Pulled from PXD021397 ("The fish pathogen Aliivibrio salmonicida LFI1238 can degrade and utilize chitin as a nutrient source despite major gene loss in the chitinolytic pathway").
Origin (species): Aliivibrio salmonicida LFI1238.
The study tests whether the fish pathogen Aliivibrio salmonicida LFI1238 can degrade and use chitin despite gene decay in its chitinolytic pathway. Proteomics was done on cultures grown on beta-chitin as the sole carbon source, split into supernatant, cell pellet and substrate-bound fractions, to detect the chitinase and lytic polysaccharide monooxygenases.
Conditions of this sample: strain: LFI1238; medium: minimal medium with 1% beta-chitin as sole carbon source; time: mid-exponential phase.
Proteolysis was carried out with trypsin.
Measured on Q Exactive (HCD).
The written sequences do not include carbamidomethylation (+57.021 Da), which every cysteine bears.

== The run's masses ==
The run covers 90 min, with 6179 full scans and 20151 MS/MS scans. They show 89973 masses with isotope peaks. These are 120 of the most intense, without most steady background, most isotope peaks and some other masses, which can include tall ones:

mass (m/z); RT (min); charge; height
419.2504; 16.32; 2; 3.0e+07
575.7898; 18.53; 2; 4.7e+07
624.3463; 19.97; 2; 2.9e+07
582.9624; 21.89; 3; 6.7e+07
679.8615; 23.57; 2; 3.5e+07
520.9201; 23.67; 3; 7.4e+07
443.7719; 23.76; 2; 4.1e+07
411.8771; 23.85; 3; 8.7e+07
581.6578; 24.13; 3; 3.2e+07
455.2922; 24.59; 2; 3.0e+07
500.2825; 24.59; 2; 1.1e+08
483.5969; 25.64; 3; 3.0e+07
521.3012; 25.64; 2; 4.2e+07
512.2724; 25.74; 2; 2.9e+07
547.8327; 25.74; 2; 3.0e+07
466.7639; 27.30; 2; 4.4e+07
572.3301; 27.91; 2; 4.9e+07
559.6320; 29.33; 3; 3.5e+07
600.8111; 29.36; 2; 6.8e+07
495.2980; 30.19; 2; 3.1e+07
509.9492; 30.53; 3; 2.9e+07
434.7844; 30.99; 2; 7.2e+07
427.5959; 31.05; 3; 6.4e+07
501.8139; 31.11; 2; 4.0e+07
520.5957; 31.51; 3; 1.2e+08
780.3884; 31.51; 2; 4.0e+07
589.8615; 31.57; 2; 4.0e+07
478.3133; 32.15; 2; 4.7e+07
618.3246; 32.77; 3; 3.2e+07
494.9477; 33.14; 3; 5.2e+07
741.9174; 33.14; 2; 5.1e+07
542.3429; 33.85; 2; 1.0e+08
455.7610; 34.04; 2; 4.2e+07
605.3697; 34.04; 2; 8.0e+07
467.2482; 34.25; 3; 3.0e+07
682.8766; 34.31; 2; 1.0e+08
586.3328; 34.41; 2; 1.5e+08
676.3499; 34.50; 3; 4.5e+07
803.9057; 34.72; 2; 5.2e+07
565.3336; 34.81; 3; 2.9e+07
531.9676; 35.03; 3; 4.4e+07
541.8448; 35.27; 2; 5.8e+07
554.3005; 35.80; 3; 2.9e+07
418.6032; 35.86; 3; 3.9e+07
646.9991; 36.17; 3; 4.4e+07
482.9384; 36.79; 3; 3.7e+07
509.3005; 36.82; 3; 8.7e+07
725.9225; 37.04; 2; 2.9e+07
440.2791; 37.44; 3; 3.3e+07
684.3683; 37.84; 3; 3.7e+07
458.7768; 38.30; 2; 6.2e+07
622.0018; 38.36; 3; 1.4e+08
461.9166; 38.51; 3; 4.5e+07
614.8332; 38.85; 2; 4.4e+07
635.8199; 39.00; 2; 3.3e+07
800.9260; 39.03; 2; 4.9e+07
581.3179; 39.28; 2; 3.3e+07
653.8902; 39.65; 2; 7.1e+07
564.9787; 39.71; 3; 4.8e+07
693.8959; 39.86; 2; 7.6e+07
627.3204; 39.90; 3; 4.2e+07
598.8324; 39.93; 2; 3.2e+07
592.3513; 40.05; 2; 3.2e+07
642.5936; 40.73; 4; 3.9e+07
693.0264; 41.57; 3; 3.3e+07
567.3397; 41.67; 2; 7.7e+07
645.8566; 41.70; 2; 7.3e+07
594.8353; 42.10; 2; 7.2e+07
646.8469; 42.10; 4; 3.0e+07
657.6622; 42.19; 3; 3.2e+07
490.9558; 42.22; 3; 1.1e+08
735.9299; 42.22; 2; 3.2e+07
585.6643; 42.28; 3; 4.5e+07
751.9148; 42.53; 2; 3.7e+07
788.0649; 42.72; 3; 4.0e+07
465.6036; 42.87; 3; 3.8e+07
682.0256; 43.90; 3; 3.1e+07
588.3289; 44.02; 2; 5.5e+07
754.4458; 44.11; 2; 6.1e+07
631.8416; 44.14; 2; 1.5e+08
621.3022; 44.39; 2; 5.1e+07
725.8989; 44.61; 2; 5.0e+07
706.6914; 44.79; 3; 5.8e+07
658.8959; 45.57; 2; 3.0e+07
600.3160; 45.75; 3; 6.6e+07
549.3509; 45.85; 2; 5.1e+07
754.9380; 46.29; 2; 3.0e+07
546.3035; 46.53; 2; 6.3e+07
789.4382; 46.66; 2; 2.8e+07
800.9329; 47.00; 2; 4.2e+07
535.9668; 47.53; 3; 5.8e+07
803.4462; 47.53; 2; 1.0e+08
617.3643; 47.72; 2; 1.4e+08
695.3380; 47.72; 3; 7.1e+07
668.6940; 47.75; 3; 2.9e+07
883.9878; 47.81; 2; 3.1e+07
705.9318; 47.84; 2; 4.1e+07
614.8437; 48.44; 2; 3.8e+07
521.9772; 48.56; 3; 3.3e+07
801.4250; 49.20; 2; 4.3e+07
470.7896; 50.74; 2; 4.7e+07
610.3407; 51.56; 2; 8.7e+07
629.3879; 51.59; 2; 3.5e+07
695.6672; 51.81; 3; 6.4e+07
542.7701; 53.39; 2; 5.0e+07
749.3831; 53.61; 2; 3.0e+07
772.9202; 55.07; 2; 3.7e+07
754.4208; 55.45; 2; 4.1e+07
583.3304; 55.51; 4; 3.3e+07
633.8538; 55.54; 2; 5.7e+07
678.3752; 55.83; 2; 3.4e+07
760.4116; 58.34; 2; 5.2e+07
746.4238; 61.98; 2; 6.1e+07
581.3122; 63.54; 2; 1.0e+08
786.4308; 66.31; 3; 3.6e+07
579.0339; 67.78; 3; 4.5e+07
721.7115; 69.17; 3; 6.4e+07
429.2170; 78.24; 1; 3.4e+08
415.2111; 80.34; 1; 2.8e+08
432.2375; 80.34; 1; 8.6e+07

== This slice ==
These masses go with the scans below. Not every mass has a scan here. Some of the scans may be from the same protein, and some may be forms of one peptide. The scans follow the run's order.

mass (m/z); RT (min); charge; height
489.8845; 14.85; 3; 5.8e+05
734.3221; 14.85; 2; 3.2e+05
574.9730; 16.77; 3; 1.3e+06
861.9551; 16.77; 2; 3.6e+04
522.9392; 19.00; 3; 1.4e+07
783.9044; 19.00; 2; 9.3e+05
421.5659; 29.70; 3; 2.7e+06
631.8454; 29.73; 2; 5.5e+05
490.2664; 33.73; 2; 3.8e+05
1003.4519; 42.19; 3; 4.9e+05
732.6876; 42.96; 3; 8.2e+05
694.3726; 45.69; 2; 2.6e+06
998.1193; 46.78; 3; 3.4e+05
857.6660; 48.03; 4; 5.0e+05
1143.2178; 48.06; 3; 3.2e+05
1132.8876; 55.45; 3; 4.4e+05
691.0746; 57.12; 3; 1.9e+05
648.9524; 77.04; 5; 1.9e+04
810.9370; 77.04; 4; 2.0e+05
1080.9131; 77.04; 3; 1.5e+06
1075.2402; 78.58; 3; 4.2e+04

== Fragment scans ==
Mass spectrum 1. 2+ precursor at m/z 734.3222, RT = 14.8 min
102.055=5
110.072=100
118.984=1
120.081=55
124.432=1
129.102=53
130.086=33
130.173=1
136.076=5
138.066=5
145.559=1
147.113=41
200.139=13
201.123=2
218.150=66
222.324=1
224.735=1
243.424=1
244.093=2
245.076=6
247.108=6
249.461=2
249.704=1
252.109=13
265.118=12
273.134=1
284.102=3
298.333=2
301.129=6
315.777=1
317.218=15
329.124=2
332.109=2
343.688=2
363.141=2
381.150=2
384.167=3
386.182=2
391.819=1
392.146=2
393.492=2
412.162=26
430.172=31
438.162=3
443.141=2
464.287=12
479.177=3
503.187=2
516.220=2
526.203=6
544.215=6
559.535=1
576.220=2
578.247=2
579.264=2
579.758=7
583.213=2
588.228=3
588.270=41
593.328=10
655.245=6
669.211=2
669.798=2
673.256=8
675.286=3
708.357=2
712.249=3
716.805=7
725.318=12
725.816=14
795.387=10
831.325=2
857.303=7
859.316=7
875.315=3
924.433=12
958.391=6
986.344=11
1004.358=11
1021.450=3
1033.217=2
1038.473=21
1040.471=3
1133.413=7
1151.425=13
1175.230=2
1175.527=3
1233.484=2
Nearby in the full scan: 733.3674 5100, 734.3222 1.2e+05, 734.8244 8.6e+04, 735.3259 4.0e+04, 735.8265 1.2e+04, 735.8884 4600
What each peak is: [(147.11, "y1"), (218.15, "y2"), (317.22, "y3"), (464.29, "y4"), (593.33, "y5"), (708.36, "y6"), (795.39, "y7"), (924.43, "y8"), (1038.47, "y9"), (1175.53, "y10"), (588.27, "y10^2"), (669.80, "y11^2"), (430.17, "b3"), (544.22, "b4"), (673.26, "b5"), (875.32, "b7"), (438.16, "b7^2"), (1004.36, "b8"), (1151.43, "b9"), (576.22, "b9^2"), (129.10, "y1-H2O"), (130.09, "y1-NH3"), (200.14, "y2-H2O"), (201.12, "y2-NH3"), (1021.45, "y9-NH3"), (579.26, "y10-H2O^2"), (579.76, "y10-NH3^2"), (412.16, "b3-H2O"), (526.20, "b4-H2O"), (655.25, "b5-H2O"), (857.30, "b7-H2O"), (986.34, "b8-H2O"), (1133.41, "b9-H2O"), (102.06, "a1"), (265.12, "a2"), (516.22, "a4"), (725.32, "prec-H2O^2"), (725.82, "prec-NH3^2"), (244.09, "int NE"), (245.08, "int DE"), (252.11, "int HN"), (273.13, "int YH-CO"), (301.13, "int YH"), (332.11, "int ESD"), (363.14, "int HNE-H2O"), (381.15, "int HNE"), (392.15, "int DEF"), (479.18, "int SDEF"), (110.07, "H immonium"), (120.08, "F immonium"), (136.08, "Y immonium")]
Top candidate: EYHNESDEFVAK
P(correct): 99%
Source protein: Triosephosphate isomerase (tpiA, B6EPI8)

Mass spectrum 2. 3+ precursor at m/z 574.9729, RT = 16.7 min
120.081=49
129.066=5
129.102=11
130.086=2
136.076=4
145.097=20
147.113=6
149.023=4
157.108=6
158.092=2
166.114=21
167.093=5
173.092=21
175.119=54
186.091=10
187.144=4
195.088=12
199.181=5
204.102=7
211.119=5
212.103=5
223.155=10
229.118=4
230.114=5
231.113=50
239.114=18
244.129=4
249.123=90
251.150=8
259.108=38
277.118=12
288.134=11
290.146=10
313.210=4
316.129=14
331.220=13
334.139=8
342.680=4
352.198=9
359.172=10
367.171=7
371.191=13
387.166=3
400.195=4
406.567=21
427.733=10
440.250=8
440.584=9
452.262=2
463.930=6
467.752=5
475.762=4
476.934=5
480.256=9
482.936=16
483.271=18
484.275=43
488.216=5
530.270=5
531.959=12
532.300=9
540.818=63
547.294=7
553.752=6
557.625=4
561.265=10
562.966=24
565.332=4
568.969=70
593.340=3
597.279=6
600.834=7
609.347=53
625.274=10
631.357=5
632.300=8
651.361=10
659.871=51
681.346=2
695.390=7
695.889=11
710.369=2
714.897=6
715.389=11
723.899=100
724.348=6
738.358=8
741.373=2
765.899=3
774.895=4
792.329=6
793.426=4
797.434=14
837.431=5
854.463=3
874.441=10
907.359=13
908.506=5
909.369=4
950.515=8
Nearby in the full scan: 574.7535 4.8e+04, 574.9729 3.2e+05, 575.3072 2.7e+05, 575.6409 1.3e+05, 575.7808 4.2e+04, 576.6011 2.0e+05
What each peak is: [(175.12, "y1"), (331.22, "y2"), (166.11, "y2^2"), (547.29, "y4"), (342.68, "y5^2"), (741.37, "y6"), (371.19, "y6^2"), (854.46, "y7"), (427.73, "y7^2"), (484.28, "y8^2"), (540.82, "y9^2"), (609.35, "y10^2"), (659.87, "y11^2"), (695.39, "y12^2"), (463.93, "y12^3"), (723.90, "y13^2"), (482.94, "y13^3"), (797.43, "y14^2"), (531.96, "y14^3"), (277.12, "b2"), (334.14, "b3"), (774.90, "b14^2"), (157.11, "y1-H2O"), (158.09, "y1-NH3"), (313.21, "y2-H2O"), (530.27, "y4-NH3"), (724.35, "y6-NH3"), (837.43, "y7-NH3"), (950.52, "y8-NH3"), (475.76, "y8-NH3^2"), (532.30, "y9-NH3^2"), (600.83, "y10-NH3^2"), (651.36, "y11-NH3^2"), (714.90, "y13-H2O^2"), (715.39, "y13-NH3^2"), (259.11, "b2-H2O"), (316.13, "b3-H2O"), (387.17, "b4-H2O"), (488.22, "b5-H2O"), (625.27, "b6-H2O"), (738.36, "b7-H2O"), (765.90, "b14-H2O^2"), (249.12, "a2"), (568.97, "prec-H2O^3"), (129.07, "int GA"), (145.10, "int AT-CO"), (167.09, "int GH-CO"), (173.09, "int AT"), (195.09, "int GH"), (211.12, "int TH-CO"), (212.10, "int GAT-H2O"), (223.16, "int HI-CO"), (230.11, "int GAT"), (239.11, "int TH"), (251.15, "int HI"), (352.20, "int THI"), (367.17, "int GATH"), (120.08, "F immonium"), (483.27, "y13^3 13C"), (695.89, "y12^2 13C")]
Top candidate: EFGATHIIIGHSERR
P(correct): 99%
Source protein: Triosephosphate isomerase (tpiA, B6EPI8)

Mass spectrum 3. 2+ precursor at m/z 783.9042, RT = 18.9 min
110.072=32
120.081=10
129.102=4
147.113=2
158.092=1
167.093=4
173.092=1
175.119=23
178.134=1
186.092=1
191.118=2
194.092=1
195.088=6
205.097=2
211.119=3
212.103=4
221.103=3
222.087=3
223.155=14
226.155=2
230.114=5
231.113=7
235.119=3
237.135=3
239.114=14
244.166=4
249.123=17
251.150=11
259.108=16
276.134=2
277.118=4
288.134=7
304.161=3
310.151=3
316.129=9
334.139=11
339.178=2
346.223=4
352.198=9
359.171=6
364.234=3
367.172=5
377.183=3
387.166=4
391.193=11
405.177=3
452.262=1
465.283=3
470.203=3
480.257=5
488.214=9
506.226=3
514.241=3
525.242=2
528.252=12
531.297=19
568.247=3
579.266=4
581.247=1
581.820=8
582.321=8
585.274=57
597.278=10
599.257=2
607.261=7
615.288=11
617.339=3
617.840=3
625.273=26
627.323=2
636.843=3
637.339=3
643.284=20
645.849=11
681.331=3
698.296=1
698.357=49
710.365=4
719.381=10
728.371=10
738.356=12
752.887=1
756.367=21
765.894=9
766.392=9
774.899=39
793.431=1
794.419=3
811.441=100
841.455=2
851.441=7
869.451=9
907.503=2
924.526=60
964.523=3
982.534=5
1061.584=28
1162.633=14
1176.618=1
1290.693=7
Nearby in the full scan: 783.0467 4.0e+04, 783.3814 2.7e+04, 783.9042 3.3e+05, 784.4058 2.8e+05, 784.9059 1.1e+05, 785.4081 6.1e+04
Relative to scan 2, the neutral mass is about 156.10 Da lighter. The peaks in common include that scan's b2, b3 and y1. Moved by the same mass, divided by the ion's charge: that scan's y4 to 391.19 (y3 here), y6 to 585.27 (y5 here), y7 to 698.36 (y6 here), y10^2 to 531.30 (y9^2 here), y11^2 to 581.82 (y10^2 here).
What each peak is: [(175.12, "y1"), (304.16, "y2"), (391.19, "y3"), (528.25, "y4"), (585.27, "y5"), (698.36, "y6"), (811.44, "y7"), (924.53, "y8"), (1061.58, "y9"), (531.30, "y9^2"), (1162.63, "y10"), (581.82, "y10^2"), (617.34, "y11^2"), (1290.69, "y12"), (645.85, "y12^2"), (719.38, "y13^2"), (277.12, "b2"), (334.14, "b3"), (405.18, "b4"), (506.23, "b5"), (643.28, "b6"), (756.37, "b7"), (869.45, "b8"), (982.53, "b9"), (1176.62, "b11"), (158.09, "y1-NH3"), (568.25, "y5-NH3"), (681.33, "y6-NH3"), (793.43, "y7-H2O"), (794.42, "y7-NH3"), (907.50, "y8-NH3"), (636.84, "y12-H2O^2"), (637.34, "y12-NH3^2"), (259.11, "b2-H2O"), (316.13, "b3-H2O"), (387.17, "b4-H2O"), (488.21, "b5-H2O"), (625.27, "b6-H2O"), (738.36, "b7-H2O"), (851.44, "b8-H2O"), (964.52, "b9-H2O"), (249.12, "a2"), (377.18, "a4"), (615.29, "a6"), (728.37, "a7"), (841.46, "a8"), (774.90, "prec-H2O^2"), (167.09, "int GH-CO"), (173.09, "int AT"), (195.09, "int GH"), (205.10, "int FG"), (211.12, "int TH-CO"), (212.10, "int GAT-H2O"), (221.10, "int TH-H2O"), (223.16, "int HI-CO"), (230.11, "int GAT"), (239.11, "int TH"), (251.15, "int HI"), (276.13, "int FGA"), (310.15, "int ATH"), (352.20, "int THI"), (364.23, "int HII"), (367.17, "int GATH"), (465.28, "int THII"), (110.07, "H immonium"), (120.08, "F immonium"), (582.32, "y10^2 13C"), (617.84, "y11^2 13C")]
Top candidate: EFGATHIIIGHSER
P(correct): 99%
Source protein: Triosephosphate isomerase (tpiA, B6EPI8)

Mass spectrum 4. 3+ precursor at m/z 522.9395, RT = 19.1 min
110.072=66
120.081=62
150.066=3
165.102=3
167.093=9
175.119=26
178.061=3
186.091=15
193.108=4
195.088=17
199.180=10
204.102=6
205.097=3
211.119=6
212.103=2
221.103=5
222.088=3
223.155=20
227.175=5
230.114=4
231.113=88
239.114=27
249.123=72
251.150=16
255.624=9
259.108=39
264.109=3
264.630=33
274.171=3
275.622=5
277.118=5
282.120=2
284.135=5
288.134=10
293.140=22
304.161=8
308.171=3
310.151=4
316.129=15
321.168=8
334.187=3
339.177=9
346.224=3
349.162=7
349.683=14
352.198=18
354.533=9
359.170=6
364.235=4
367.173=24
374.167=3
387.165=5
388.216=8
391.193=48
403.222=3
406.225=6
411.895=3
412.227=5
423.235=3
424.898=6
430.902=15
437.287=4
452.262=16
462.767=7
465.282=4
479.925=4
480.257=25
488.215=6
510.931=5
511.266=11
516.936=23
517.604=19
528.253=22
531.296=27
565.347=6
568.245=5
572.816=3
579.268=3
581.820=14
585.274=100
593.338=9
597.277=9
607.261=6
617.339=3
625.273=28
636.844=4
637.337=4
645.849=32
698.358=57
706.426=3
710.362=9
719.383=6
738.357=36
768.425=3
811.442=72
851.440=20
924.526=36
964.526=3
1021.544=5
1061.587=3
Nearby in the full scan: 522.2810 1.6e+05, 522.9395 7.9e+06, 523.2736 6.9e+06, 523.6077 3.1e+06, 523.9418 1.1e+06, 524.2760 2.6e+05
The same neutral mass as scan 3, at another charge and at about the same time. The peaks in common include that scan's y7, y8, y9, y9^2, y10^2, y11^2, y12^2 and y13^2.
What each peak is: [(175.12, "y1"), (304.16, "y2"), (391.19, "y3"), (528.25, "y4"), (264.63, "y4^2"), (585.27, "y5"), (293.14, "y5^2"), (698.36, "y6"), (349.68, "y6^2"), (811.44, "y7"), (406.23, "y7^2"), (924.53, "y8"), (462.77, "y8^2"), (1061.59, "y9"), (531.30, "y9^2"), (581.82, "y10^2"), (617.34, "y11^2"), (411.90, "y11^3"), (645.85, "y12^2"), (430.90, "y12^3"), (719.38, "y13^2"), (479.93, "y13^3"), (277.12, "b2"), (374.17, "y3-NH3"), (255.62, "y4-H2O^2"), (568.25, "y5-NH3"), (284.14, "y5-H2O^2"), (572.82, "y10-H2O^2"), (636.84, "y12-H2O^2"), (637.34, "y12-NH3^2"), (259.11, "b2-H2O"), (316.13, "b3-H2O"), (387.17, "b4-H2O"), (488.22, "b5-H2O"), (625.27, "b6-H2O"), (738.36, "b7-H2O"), (851.44, "b8-H2O"), (964.53, "b9-H2O"), (1021.54, "b10-H2O"), (249.12, "a2"), (516.94, "prec-H2O^3"), (167.09, "int GH-CO"), (195.09, "int GH"), (199.18, "int II-CO"), (205.10, "int FG"), (211.12, "int TH-CO"), (212.10, "int GAT-H2O"), (221.10, "int TH-H2O"), (223.16, "int HI-CO"), (227.18, "int II"), (230.11, "int GAT"), (239.11, "int TH"), (251.15, "int HI"), (264.11, "int GHS-H2O"), (282.12, "int GHS"), (308.17, "int IGH"), (310.15, "int ATH"), (334.19, "int THI-H2O"), (352.20, "int THI"), (364.24, "int HII"), (367.17, "int GATH"), (423.24, "int ATHI"), (465.28, "int THII"), (110.07, "H immonium"), (120.08, "F immonium")]
Top candidate: EFGATHIIIGHSER
P(correct): 99%
Source protein: Triosephosphate isomerase (tpiA, B6EPI8)

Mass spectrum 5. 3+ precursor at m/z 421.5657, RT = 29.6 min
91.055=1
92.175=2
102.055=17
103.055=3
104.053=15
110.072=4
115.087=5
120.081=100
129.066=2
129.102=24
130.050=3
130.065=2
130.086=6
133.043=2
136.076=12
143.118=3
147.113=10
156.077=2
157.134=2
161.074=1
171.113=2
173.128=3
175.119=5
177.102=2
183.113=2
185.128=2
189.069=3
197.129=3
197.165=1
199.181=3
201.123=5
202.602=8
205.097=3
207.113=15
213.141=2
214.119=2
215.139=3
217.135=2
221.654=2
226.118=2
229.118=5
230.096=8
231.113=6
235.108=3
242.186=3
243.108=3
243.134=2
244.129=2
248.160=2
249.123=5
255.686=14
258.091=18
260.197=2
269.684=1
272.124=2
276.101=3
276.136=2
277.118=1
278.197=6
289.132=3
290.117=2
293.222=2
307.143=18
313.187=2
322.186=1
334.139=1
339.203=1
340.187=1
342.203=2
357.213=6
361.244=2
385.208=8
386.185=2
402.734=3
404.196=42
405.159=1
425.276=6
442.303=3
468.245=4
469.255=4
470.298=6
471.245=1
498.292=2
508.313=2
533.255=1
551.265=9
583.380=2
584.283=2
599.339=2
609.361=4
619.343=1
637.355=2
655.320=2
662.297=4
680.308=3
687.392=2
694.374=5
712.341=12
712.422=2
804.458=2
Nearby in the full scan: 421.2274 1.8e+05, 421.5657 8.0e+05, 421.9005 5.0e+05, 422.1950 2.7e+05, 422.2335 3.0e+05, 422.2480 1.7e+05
What each peak is: [(147.11, "y1"), (307.14, "y2"), (404.20, "y3"), (202.60, "y3^2"), (551.27, "y4"), (276.14, "y4^2"), (680.31, "y5"), (242.19, "b2"), (357.21, "b3"), (470.30, "b4"), (583.38, "b5"), (712.42, "b6"), (129.10, "y1-H2O"), (130.09, "y1-NH3"), (289.13, "y2-H2O"), (290.12, "y2-NH3"), (386.19, "y3-H2O"), (533.26, "y4-H2O"), (662.30, "y5-H2O"), (339.20, "b3-H2O"), (340.19, "b3-NH3"), (442.30, "a4"), (201.12, "int DL-CO"), (215.14, "int LE-CO"), (229.12, "int DL"), (230.10, "int PC-CO"), (243.13, "int LE"), (244.13, "int KD"), (249.12, "int EF-CO"), (258.09, "int PC"), (277.12, "int EF"), (342.20, "int DLL"), (405.16, "int FPC"), (471.25, "int DLLE"), (102.06, "E immonium"), (120.08, "F immonium"), (133.04, "C(cam) immonium")]
Top candidate: LKDLLEFPCK
P(correct): 99%
Source protein: UPF0250 protein VSAL_I0981 (VSAL_I0981, B6EIF5)
Looks chimeric with: FGEFTLK, charge 2, m/z 421.23; its peaks: b2 205.10, y2 260.20, b3 334.14, y3 361.24, y4 508.31, y5 637.36, y6 694.37

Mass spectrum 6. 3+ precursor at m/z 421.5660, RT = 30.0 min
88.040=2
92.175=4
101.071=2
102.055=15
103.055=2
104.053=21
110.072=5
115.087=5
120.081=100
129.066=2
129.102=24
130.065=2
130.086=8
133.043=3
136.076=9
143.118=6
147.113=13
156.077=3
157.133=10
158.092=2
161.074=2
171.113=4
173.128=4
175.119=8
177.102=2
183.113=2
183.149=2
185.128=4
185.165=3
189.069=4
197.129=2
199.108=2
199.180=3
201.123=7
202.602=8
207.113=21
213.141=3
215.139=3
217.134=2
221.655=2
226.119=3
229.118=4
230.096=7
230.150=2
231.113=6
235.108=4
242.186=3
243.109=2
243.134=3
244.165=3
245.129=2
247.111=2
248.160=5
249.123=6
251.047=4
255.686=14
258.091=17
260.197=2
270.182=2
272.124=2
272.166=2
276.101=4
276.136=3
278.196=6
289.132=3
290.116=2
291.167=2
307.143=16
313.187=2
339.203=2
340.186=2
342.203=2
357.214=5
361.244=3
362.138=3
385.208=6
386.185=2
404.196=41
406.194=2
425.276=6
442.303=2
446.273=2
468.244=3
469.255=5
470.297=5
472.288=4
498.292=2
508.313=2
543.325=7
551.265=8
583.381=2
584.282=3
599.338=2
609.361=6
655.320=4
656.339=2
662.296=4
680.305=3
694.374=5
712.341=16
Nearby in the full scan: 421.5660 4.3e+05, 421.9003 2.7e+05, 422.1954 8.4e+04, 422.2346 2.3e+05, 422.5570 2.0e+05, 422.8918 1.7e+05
Same precursor as scan 5 and at about the same time. Recurring here: scan 5's b5, y1, y2, y3, y3^2, y4, y4^2 and y5.
What each peak is: [(147.11, "y1"), (307.14, "y2"), (404.20, "y3"), (202.60, "y3^2"), (551.27, "y4"), (276.14, "y4^2"), (680.31, "y5"), (242.19, "b2"), (357.21, "b3"), (470.30, "b4"), (583.38, "b5"), (129.10, "y1-H2O"), (130.09, "y1-NH3"), (289.13, "y2-H2O"), (290.12, "y2-NH3"), (386.19, "y3-H2O"), (662.30, "y5-H2O"), (339.20, "b3-H2O"), (340.19, "b3-NH3"), (442.30, "a4"), (342.20, "int DLL"), (88.04, "D immonium"), (102.06, "E immonium"), (120.08, "F immonium"), (133.04, "C(cam) immonium")]
Top candidate: LKDLLEFPCK
P(correct): 99%
Source protein: UPF0250 protein VSAL_I0981 (VSAL_I0981, B6EIF5)

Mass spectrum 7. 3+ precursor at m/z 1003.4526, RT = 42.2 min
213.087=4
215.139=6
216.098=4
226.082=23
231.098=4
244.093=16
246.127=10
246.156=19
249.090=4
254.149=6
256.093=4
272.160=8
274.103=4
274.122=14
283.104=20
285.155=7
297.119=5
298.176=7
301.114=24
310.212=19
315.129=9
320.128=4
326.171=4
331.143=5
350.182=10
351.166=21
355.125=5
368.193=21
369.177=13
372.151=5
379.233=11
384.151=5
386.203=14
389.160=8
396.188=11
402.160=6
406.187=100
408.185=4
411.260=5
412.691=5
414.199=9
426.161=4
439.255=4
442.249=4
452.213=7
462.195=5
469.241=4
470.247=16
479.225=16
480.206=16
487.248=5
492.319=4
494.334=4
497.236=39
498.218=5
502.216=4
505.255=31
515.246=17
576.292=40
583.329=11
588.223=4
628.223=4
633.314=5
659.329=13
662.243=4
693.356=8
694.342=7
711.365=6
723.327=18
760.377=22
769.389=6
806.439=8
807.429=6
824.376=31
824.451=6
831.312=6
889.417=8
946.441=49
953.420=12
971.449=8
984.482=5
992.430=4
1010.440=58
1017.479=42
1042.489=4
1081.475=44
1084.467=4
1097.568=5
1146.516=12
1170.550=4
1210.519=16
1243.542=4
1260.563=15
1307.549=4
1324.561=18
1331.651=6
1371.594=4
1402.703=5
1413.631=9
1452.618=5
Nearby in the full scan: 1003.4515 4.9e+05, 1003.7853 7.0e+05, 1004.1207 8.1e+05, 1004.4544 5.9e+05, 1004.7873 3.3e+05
What each peak is: [(246.16, "y2"), (406.19, "y3"), (505.26, "y4"), (576.29, "y5"), (723.33, "y6"), (824.38, "y7"), (412.69, "y7^2"), (953.42, "y8"), (1010.44, "y9"), (1081.48, "y10"), (1210.52, "y11"), (1324.56, "y12"), (1452.62, "y13"), (244.09, "b2"), (301.11, "b3"), (414.20, "b4"), (515.25, "b5"), (711.37, "b7"), (824.45, "b8"), (984.48, "b9"), (1097.57, "b10"), (389.16, "y3-NH3"), (487.25, "y4-H2O"), (659.33, "y6-CH4SO"), (760.38, "y7-CH4SO"), (889.42, "y8-CH4SO"), (946.44, "y9-CH4SO"), (992.43, "y9-H2O"), (1017.48, "y10-CH4SO"), (1146.52, "y11-CH4SO"), (1260.56, "y12-CH4SO"), (226.08, "b2-H2O"), (283.10, "b3-H2O"), (396.19, "b4-H2O"), (497.24, "b5-H2O"), (498.22, "b5-NH3"), (693.36, "b7-H2O"), (694.34, "b7-NH3"), (806.44, "b8-H2O"), (807.43, "b8-NH3"), (216.10, "a2"), (386.20, "a4"), (213.09, "int ET-H2O"), (215.14, "int LT"), (231.10, "int ET"), (246.13, "int LC-CO"), (249.09, "int TM[Oxidation]"), (254.15, "int GLT-H2O"), (256.09, "int GES-H2O"), (272.16, "int GLT"), (274.10, "int GES"), (274.12, "int LC"), (285.16, "int NGL"), (298.18, "int TPV"), (310.21, "int PVL"), (315.13, "int DAQ"), (320.13, "int TM[Oxidation]A"), (331.14, "int CIG"), (372.15, "int QNE"), (402.16, "int SDAQ"), (411.26, "int LTPV"), (583.33, "int PVLCI")]
Top candidate: ENGLTPVLCIGESDAQNEAGETM[Oxidation]AVCAR
P(correct): 99%
Source protein: Triosephosphate isomerase (tpiA, B6EPI8)

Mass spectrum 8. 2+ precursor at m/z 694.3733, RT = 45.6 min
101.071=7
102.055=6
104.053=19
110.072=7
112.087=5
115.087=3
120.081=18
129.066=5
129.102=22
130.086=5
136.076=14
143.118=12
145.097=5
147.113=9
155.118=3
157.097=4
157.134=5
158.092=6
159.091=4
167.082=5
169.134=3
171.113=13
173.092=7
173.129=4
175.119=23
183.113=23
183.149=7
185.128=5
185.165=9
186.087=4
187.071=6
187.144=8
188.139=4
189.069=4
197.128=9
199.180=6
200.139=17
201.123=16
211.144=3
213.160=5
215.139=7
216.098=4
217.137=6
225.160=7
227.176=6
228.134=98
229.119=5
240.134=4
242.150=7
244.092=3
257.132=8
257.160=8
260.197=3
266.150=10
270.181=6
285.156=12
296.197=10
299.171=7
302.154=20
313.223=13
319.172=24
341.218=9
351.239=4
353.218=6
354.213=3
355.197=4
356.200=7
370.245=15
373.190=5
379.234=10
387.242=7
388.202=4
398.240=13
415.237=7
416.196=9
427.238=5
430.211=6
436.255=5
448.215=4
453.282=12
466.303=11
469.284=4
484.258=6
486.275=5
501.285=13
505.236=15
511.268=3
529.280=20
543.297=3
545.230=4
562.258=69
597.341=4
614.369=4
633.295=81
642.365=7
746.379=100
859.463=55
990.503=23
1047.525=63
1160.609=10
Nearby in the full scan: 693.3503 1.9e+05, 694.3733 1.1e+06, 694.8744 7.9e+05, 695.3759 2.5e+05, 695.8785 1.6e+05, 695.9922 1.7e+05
What each peak is: no assignments
Top candidate: unassigned

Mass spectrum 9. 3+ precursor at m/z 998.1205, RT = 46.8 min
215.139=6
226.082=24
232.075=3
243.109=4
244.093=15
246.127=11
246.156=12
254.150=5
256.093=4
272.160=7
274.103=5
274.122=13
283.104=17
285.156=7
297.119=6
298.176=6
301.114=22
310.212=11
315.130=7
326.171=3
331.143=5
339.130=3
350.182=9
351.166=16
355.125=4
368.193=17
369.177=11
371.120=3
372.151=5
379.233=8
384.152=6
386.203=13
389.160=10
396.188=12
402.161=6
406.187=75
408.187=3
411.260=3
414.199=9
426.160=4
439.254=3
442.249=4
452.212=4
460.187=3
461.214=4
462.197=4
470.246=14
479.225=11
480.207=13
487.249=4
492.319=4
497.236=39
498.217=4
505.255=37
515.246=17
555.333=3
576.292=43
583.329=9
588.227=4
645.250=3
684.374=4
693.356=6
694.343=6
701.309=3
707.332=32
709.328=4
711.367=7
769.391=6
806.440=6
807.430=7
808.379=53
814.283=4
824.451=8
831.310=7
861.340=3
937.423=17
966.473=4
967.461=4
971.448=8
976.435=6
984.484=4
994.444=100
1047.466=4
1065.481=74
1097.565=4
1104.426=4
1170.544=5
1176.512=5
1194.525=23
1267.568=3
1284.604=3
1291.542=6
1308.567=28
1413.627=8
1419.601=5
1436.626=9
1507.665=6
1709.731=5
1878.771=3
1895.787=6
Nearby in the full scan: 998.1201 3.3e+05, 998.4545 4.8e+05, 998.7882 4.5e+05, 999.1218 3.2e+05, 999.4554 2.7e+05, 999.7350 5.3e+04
Relative to scan 7, the neutral mass is about 16.00 Da lighter. Shared peaks include scan 7's b7, b8, b9, b10, y2, y3, y4 and y5. Shifted by that mass: that scan's y6 to 707.33, y7 to 808.38, y8 to 937.42, y9 to 994.44, y10 to 1065.48.
What each peak is: [(246.16, "y2"), (406.19, "y3"), (505.26, "y4"), (576.29, "y5"), (707.33, "y6"), (808.38, "y7"), (937.42, "y8"), (994.44, "y9"), (1065.48, "y10"), (1194.53, "y11"), (1308.57, "y12"), (1436.63, "y13"), (1507.67, "y14"), (1709.73, "y16"), (1895.79, "y18"), (244.09, "b2"), (301.11, "b3"), (414.20, "b4"), (515.25, "b5"), (711.37, "b7"), (824.45, "b8"), (984.48, "b9"), (1097.57, "b10"), (389.16, "y3-NH3"), (976.44, "y9-H2O"), (1047.47, "y10-H2O"), (1176.51, "y11-H2O"), (1291.54, "y12-NH3"), (1419.60, "y13-NH3"), (1878.77, "y18-NH3"), (226.08, "b2-H2O"), (283.10, "b3-H2O"), (396.19, "b4-H2O"), (497.24, "b5-H2O"), (498.22, "b5-NH3"), (693.36, "b7-H2O"), (694.34, "b7-NH3"), (806.44, "b8-H2O"), (807.43, "b8-NH3"), (966.47, "b9-H2O"), (967.46, "b9-NH3"), (386.20, "a4"), (487.25, "a5"), (215.14, "int LT"), (232.08, "int CA"), (243.11, "int QN"), (246.13, "int LC-CO"), (254.15, "int GLT-H2O"), (256.09, "int GES-H2O"), (272.16, "int GLT"), (274.10, "int GES"), (274.12, "int LC"), (285.16, "int NGL"), (298.18, "int TPV"), (310.21, "int PVL"), (315.13, "int DAQ"), (331.14, "int CIG"), (372.15, "int QNE"), (402.16, "int SDAQ"), (411.26, "int LTPV"), (460.19, "int CIGE"), (470.25, "int PVLC"), (583.33, "int PVLCI")]
Top candidate: ENGLTPVLCIGESDAQNEAGETMAVCAR
P(correct): 99%
Source protein: Triosephosphate isomerase (tpiA, B6EPI8)

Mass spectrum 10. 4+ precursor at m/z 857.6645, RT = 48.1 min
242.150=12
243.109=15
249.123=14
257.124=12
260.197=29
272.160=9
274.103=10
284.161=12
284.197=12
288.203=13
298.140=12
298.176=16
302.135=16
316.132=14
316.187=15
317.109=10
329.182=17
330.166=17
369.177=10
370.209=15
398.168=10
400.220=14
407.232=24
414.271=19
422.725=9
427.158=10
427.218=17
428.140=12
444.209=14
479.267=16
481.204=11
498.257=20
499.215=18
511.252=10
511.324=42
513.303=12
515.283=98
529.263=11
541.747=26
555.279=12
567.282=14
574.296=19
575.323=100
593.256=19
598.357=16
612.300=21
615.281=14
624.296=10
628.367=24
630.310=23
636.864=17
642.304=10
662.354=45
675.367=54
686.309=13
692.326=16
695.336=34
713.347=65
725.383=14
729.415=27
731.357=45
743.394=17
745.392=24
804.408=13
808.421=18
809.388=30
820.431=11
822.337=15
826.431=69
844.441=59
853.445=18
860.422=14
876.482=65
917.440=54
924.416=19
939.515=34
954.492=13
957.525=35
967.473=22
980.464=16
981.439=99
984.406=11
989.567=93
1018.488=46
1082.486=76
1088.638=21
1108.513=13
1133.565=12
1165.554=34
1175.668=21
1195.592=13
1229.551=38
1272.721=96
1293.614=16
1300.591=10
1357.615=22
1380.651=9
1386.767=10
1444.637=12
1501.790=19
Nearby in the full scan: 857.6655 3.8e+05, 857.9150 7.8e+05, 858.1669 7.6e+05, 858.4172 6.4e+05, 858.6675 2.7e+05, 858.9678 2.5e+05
What each peak is: [(260.20, "y2"), (407.23, "y3"), (575.32, "y5"), (662.35, "y6"), (809.39, "y7"), (924.42, "y8"), (981.44, "y9"), (1082.49, "y10"), (541.75, "y10^2"), (1229.55, "y11"), (615.28, "y11^2"), (1300.59, "y12"), (1357.62, "y13"), (1444.64, "y14"), (316.19, "b3"), (731.36, "b8"), (844.44, "b9"), (957.53, "b10"), (414.27, "y4-CH4SO"), (511.32, "y5-CH4SO"), (598.36, "y6-CH4SO"), (745.39, "y7-CH4SO"), (860.42, "y8-CH4SO"), (917.44, "y9-CH4SO"), (1018.49, "y10-CH4SO"), (1165.55, "y11-CH4SO"), (1293.61, "y13-CH4SO"), (1380.65, "y14-CH4SO"), (298.18, "b3-H2O"), (427.22, "b4-H2O"), (498.26, "b5-H2O"), (555.28, "b6-H2O"), (642.30, "b7-H2O"), (713.35, "b8-H2O"), (826.43, "b9-H2O"), (939.52, "b10-H2O"), (242.15, "int LGA"), (257.12, "int GAQ"), (272.16, "int SAI"), (274.10, "int TGD"), (284.20, "int ILG"), (302.14, "int TEA"), (316.13, "int PAM[Oxidation]"), (317.11, "int NSD"), (329.18, "int GSAI"), (370.21, "int LGAQ")]
Top candidate: TLTEAGSAIILGAQNSDLNNSGAFTGDM[Oxidation]SPAM[Oxidation]LK
P(correct): 90%
Source protein: Triosephosphate isomerase (tpiA, B6EPI8)

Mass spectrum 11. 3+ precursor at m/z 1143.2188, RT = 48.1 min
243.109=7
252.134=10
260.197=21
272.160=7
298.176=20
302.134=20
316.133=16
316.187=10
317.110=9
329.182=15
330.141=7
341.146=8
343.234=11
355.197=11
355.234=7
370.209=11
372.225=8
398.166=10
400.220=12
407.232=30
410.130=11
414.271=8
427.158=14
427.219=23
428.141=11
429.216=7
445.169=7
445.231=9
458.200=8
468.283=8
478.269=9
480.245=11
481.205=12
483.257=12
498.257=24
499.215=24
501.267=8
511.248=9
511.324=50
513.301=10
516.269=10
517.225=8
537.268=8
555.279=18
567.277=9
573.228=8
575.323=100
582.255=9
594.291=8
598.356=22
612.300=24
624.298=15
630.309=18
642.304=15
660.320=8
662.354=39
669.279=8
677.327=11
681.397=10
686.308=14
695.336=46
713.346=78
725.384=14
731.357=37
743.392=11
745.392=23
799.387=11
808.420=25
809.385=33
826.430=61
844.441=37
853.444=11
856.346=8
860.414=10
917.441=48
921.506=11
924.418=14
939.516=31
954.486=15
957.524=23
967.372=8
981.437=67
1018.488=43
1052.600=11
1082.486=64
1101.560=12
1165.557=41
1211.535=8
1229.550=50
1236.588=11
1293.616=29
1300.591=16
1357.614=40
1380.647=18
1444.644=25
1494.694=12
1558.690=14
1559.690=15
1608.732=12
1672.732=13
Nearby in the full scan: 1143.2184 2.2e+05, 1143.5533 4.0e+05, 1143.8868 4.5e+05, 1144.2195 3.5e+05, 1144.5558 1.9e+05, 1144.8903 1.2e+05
Same neutral mass as scan 10, at another charge and at about the same time. Recurring here: scan 10's y7, y8, y9, y10, y11, y12, y13 and y14.
What each peak is: [(260.20, "y2"), (407.23, "y3"), (478.27, "y4"), (575.32, "y5"), (662.35, "y6"), (809.39, "y7"), (924.42, "y8"), (981.44, "y9"), (1082.49, "y10"), (1229.55, "y11"), (1300.59, "y12"), (1357.61, "y13"), (1444.64, "y14"), (1558.69, "y15"), (1672.73, "y16"), (316.19, "b3"), (445.23, "b4"), (516.27, "b5"), (660.32, "b7"), (731.36, "b8"), (844.44, "b9"), (957.52, "b10"), (343.23, "y3-CH4SO"), (414.27, "y4-CH4SO"), (511.32, "y5-CH4SO"), (598.36, "y6-CH4SO"), (745.39, "y7-CH4SO"), (860.41, "y8-CH4SO"), (917.44, "y9-CH4SO"), (1018.49, "y10-CH4SO"), (1165.56, "y11-CH4SO"), (1211.54, "y11-H2O"), (1236.59, "y12-CH4SO"), (1293.62, "y13-CH4SO"), (1380.65, "y14-CH4SO"), (1494.69, "y15-CH4SO"), (1608.73, "y16-CH4SO"), (298.18, "b3-H2O"), (427.22, "b4-H2O"), (498.26, "b5-H2O"), (555.28, "b6-H2O"), (642.30, "b7-H2O"), (713.35, "b8-H2O"), (826.43, "b9-H2O"), (939.52, "b10-H2O"), (1052.60, "b11-H2O"), (243.11, "int QN"), (272.16, "int SAI"), (302.13, "int TEA"), (316.13, "int PAM[Oxidation]"), (317.11, "int NSD"), (329.18, "int GSAI"), (330.14, "int QNS"), (355.23, "int ILGA"), (370.21, "int LGAQ"), (429.22, "int PAM[Oxidation]L"), (445.17, "int QNSD"), (1559.69, "y15 13C")]
Top candidate: TLTEAGSAIILGAQNSDLNNSGAFTGDM[Oxidation]SPAM[Oxidation]LK
P(correct): 99%
Source protein: Triosephosphate isomerase (tpiA, B6EPI8)

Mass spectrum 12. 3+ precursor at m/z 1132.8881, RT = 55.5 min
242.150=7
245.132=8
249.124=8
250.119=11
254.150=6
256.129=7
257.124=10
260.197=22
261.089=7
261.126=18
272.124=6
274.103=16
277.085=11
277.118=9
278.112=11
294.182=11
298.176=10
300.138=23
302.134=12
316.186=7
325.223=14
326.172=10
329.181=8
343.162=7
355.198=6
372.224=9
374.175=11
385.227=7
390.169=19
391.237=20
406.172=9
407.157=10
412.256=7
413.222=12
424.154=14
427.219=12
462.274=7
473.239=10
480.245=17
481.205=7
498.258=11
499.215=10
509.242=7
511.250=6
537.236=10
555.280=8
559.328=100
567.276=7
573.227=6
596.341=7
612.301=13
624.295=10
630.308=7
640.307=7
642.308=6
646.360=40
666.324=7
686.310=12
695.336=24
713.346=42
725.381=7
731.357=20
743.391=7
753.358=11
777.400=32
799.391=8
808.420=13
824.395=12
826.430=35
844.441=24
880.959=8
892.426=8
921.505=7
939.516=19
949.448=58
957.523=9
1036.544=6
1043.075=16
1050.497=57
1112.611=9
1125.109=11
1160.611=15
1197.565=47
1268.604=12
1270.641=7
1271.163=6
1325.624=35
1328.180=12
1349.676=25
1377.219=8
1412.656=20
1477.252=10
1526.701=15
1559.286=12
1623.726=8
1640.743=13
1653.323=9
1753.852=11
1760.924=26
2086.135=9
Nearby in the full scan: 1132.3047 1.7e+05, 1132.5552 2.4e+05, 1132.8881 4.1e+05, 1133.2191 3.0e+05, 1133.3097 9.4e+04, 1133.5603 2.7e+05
What each peak is: [(260.20, "y2"), (391.24, "y3"), (462.27, "y4"), (559.33, "y5"), (646.36, "y6"), (777.40, "y7"), (892.43, "y8"), (949.45, "y9"), (1050.50, "y10"), (1197.57, "y11"), (1268.60, "y12"), (1325.62, "y13"), (1412.66, "y14"), (1526.70, "y15"), (1640.74, "y16"), (316.19, "b3"), (731.36, "b8"), (844.44, "b9"), (957.52, "b10"), (1623.73, "y16-NH3"), (298.18, "b3-H2O"), (427.22, "b4-H2O"), (498.26, "b5-H2O"), (555.28, "b6-H2O"), (642.31, "b7-H2O"), (713.35, "b8-H2O"), (826.43, "b9-H2O"), (939.52, "b10-H2O"), (242.15, "int LGA"), (245.13, "int ML"), (249.12, "int FT"), (256.13, "int SPA"), (257.12, "int GAQ"), (274.10, "int TGD"), (300.14, "int PAM"), (302.13, "int TEA"), (329.18, "int GSAI"), (343.16, "int DLN"), (413.22, "int PAML")]
Top candidate: TLTEAGSAIILGAQNSDLNNSGAFTGDMSPAMLK via the M+1 peak
P(correct): 90%
Next best: TLTEAGSAIILGAQN[Deamidated]SDLNNSGAFTGDMSPAMLK, probability 5%
The 1 Da shift has two readings: isotope or deamidation.
Source protein: Triosephosphate isomerase (tpiA, B6EPI8)

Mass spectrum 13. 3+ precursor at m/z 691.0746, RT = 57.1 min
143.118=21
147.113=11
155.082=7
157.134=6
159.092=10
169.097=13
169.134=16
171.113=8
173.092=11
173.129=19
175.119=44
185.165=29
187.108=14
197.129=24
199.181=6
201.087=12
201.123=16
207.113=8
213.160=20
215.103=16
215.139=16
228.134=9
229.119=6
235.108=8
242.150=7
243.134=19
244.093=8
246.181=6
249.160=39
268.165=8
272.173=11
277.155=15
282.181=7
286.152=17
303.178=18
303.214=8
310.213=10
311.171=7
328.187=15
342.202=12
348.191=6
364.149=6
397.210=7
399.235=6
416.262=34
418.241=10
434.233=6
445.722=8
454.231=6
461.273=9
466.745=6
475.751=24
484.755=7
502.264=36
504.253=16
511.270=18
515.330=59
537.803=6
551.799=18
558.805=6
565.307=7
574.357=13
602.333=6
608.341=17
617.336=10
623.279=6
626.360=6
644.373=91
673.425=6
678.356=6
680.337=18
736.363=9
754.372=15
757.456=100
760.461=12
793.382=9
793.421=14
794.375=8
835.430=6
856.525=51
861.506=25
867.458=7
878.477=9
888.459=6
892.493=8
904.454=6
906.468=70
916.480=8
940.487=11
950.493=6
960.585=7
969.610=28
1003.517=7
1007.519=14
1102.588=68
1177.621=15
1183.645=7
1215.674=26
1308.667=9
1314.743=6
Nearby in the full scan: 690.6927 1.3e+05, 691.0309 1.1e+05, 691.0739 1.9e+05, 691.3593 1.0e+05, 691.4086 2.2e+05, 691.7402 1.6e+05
What each peak is: [(175.12, "y1"), (303.18, "y2"), (416.26, "y3"), (515.33, "y4"), (644.37, "y5"), (757.46, "y6"), (856.53, "y7"), (969.61, "y8"), (171.11, "b2"), (228.13, "b3"), (678.36, "b7"), (793.38, "b8"), (906.47, "b9"), (1003.52, "b10"), (502.26, "b10^2"), (1102.59, "b11"), (551.80, "b11^2"), (1215.67, "b12"), (608.34, "b12^2"), (1314.74, "b13"), (286.15, "y2-NH3"), (399.24, "y3-NH3"), (626.36, "y5-H2O"), (888.46, "b9-H2O"), (143.12, "a2"), (878.48, "a9"), (169.13, "int PV-CO"), (185.17, "int VL-CO"), (197.13, "int PV"), (201.12, "int DL-CO"), (213.16, "int VL"), (215.14, "int LE-CO"), (229.12, "int DL"), (242.15, "int IQ"), (243.13, "int LE"), (310.21, "int LPV"), (342.20, "int VLE")]
Top candidate: AVGLAHEDLPVLVLEVIQR
P(correct): 90%
Source protein: UPF0250 protein VSAL_I0981 (VSAL_I0981, B6EIF5)

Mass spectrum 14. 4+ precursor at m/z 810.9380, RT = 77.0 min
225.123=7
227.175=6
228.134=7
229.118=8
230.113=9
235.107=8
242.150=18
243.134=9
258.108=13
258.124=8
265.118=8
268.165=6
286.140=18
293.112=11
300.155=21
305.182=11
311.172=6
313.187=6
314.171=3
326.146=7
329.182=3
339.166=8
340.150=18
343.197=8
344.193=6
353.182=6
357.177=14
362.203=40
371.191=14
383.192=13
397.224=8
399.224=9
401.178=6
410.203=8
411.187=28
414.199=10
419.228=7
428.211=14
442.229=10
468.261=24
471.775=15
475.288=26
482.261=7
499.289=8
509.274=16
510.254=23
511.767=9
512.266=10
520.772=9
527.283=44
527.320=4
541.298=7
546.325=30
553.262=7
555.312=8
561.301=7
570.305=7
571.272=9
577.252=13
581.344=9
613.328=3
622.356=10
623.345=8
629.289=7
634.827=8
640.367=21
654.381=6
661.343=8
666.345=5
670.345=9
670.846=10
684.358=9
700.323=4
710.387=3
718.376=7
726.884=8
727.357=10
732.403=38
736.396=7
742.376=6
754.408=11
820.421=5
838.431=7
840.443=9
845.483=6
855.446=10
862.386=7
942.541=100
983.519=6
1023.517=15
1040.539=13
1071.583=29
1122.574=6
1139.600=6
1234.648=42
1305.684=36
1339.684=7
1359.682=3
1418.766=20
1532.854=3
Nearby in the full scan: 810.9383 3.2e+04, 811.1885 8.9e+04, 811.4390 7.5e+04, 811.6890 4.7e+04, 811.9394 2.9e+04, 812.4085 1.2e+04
What each peak is: [(305.18, "y3"), (362.20, "y4"), (475.29, "y5"), (546.33, "y6"), (732.40, "y7"), (845.48, "y8"), (942.54, "y9"), (471.78, "y9^2"), (1071.58, "y10"), (1234.65, "y11"), (1305.68, "y12"), (1418.77, "y13"), (242.15, "b2"), (357.18, "b3"), (428.21, "b4"), (527.28, "b5"), (640.37, "b6"), (754.41, "b7"), (983.52, "b9"), (1040.54, "b10"), (1139.60, "b11"), (1339.68, "b13"), (344.19, "y4-H2O"), (225.12, "b2-NH3"), (339.17, "b3-H2O"), (340.15, "b3-NH3"), (410.20, "b4-H2O"), (411.19, "b4-NH3"), (509.27, "b5-H2O"), (510.25, "b5-NH3"), (622.36, "b6-H2O"), (623.35, "b6-NH3"), (736.40, "b7-H2O"), (838.43, "b8-NH3"), (1023.52, "b10-NH3"), (1122.57, "b11-NH3"), (329.18, "a3"), (499.29, "a5"), (227.18, "int II"), (228.13, "int IN"), (229.12, "int LD"), (230.11, "int TQ"), (235.11, "int AY"), (243.13, "int LE"), (258.11, "int EGA"), (258.12, "int WA"), (265.12, "int YE-CO"), (286.14, "int DAV"), (293.11, "int YE"), (300.16, "int LDA"), (314.17, "int EAL"), (343.20, "int AIGT"), (371.19, "int ALEG"), (397.22, "int PIW"), (399.22, "int LDAV"), (401.18, "int NTQG"), (414.20, "int QGVE"), (468.26, "int PIWA"), (581.34, "int PIWAI")]
Top candidate: QLDAVINTQGVEALEGAIIAYEPIWAIGTGK
P(correct): 99%
Source protein: Triosephosphate isomerase (tpiA, B6EPI8)

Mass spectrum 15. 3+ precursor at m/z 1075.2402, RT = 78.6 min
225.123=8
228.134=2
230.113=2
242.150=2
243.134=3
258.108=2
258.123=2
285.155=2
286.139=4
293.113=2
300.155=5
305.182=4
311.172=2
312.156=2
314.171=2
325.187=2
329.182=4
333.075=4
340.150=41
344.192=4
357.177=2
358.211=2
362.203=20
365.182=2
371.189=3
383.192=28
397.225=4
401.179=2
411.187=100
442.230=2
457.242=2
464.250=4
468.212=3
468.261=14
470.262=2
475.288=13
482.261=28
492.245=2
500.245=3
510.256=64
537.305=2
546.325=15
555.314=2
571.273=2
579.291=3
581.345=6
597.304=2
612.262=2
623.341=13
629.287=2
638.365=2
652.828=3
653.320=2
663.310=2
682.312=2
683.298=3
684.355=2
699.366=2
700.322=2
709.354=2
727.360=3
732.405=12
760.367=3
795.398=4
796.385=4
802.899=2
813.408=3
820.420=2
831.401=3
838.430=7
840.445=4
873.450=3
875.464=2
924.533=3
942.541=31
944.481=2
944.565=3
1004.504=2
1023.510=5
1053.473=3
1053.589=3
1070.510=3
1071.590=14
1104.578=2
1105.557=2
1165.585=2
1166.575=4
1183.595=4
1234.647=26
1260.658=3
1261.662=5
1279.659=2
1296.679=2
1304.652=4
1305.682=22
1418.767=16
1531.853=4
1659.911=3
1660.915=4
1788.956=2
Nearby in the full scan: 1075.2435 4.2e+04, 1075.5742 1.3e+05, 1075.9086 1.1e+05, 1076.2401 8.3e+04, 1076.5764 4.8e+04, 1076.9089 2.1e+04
Against scan 14, this peptide measures about 17.02 Da lighter. Recurring here: scan 14's y5, y6, y7, y9, y10, y11, y12 and y13. Shifted by that mass: scan 14's b2 to 225.12, b3 to 340.15, b4 to 411.19, b5 to 510.26, b6 to 623.34.
What each peak is: [(305.18, "y3"), (362.20, "y4"), (475.29, "y5"), (546.33, "y6"), (732.41, "y7"), (942.54, "y9"), (1071.59, "y10"), (1234.65, "y11"), (1305.68, "y12"), (1418.77, "y13"), (1531.85, "y14"), (1659.91, "y16"), (1788.96, "y17"), (225.12, "b2"), (340.15, "b3"), (411.19, "b4"), (510.26, "b5"), (623.34, "b6"), (838.43, "b8"), (1023.51, "b10"), (344.19, "y4-H2O"), (924.53, "y9-H2O"), (492.25, "b5-H2O"), (820.42, "b8-H2O"), (1104.58, "b11-H2O"), (1105.56, "b11-NH3"), (1304.65, "b13-H2O"), (312.16, "a3"), (383.19, "a4"), (482.26, "a5"), (228.13, "int IN"), (230.11, "int TQ"), (242.15, "int GAI"), (243.13, "int LE"), (258.11, "int EGA"), (258.12, "int WA"), (285.16, "int QGV"), (286.14, "int DAV"), (293.11, "int YE"), (300.16, "int LDA"), (311.17, "int INT-H2O"), (314.17, "int EAL"), (329.18, "int INT"), (357.18, "int GVEA"), (397.23, "int PIW"), (401.18, "int NTQG"), (457.24, "int INTQ"), (468.26, "int PIWA"), (581.35, "int PIWAI"), (638.37, "int PIWAIG"), (1660.92, "y16 13C")]
Top candidate: [Gln->pyro-Glu]-QLDAVINTQGVEALEGAIIAYEPIWAIGTGK
P(correct): 99%
Source protein: Triosephosphate isomerase (tpiA, B6EPI8)

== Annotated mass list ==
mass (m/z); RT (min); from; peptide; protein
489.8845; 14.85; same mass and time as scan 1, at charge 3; EYHNESDEFVAK; tpiA
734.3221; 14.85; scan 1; EYHNESDEFVAK; tpiA
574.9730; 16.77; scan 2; EFGATHIIIGHSERR; tpiA
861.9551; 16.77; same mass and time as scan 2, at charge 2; EFGATHIIIGHSERR; tpiA
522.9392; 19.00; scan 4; EFGATHIIIGHSER; tpiA
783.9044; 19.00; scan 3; EFGATHIIIGHSER; tpiA
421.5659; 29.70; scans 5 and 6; LKDLLEFPCK; UPF0250 protein VSAL_I0981 (B6EIF5)
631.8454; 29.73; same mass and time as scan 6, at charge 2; LKDLLEFPCK; UPF0250 protein VSAL_I0981 (B6EIF5)
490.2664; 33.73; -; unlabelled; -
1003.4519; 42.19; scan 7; ENGLTPVLCIGESDAQNEAGETM[Oxidation]AVCAR; tpiA
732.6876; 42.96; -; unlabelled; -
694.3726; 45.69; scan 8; unlabelled; -
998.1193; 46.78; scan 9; ENGLTPVLCIGESDAQNEAGETMAVCAR; tpiA
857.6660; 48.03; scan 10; TLTEAGSAIILGAQNSDLNNSGAFTGDM[Oxidation]SPAM[Oxidation]LK; tpiA
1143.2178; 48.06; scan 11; TLTEAGSAIILGAQNSDLNNSGAFTGDM[Oxidation]SPAM[Oxidation]LK; tpiA
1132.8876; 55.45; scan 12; TLTEAGSAIILGAQNSDLNNSGAFTGDMSPAMLK via the M+1 peak; tpiA
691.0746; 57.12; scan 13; AVGLAHEDLPVLVLEVIQR; UPF0250 protein VSAL_I0981 (B6EIF5)
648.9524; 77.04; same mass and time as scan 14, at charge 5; QLDAVINTQGVEALEGAIIAYEPIWAIGTGK; tpiA
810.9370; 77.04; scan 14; QLDAVINTQGVEALEGAIIAYEPIWAIGTGK; tpiA
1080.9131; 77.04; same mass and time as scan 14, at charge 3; QLDAVINTQGVEALEGAIIAYEPIWAIGTGK; tpiA
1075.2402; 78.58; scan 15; [Gln->pyro-Glu]-QLDAVINTQGVEALEGAIIAYEPIWAIGTGK; tpiA

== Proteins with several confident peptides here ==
- Scans 1, 2, 3, 4, 7, 9, 10, 11, 12, 14 and 15: 6 peptides of Triosephosphate isomerase (tpiA, B6EPI8). These scans cover residues 53-113 and 120-178 of its 256 residues.
- Scans 5, 6 and 13: 2 peptides of UPF0250 protein VSAL_I0981 (VSAL_I0981, B6EIF5). These scans cover residues 7-16 and 21-39 of its 89 residues.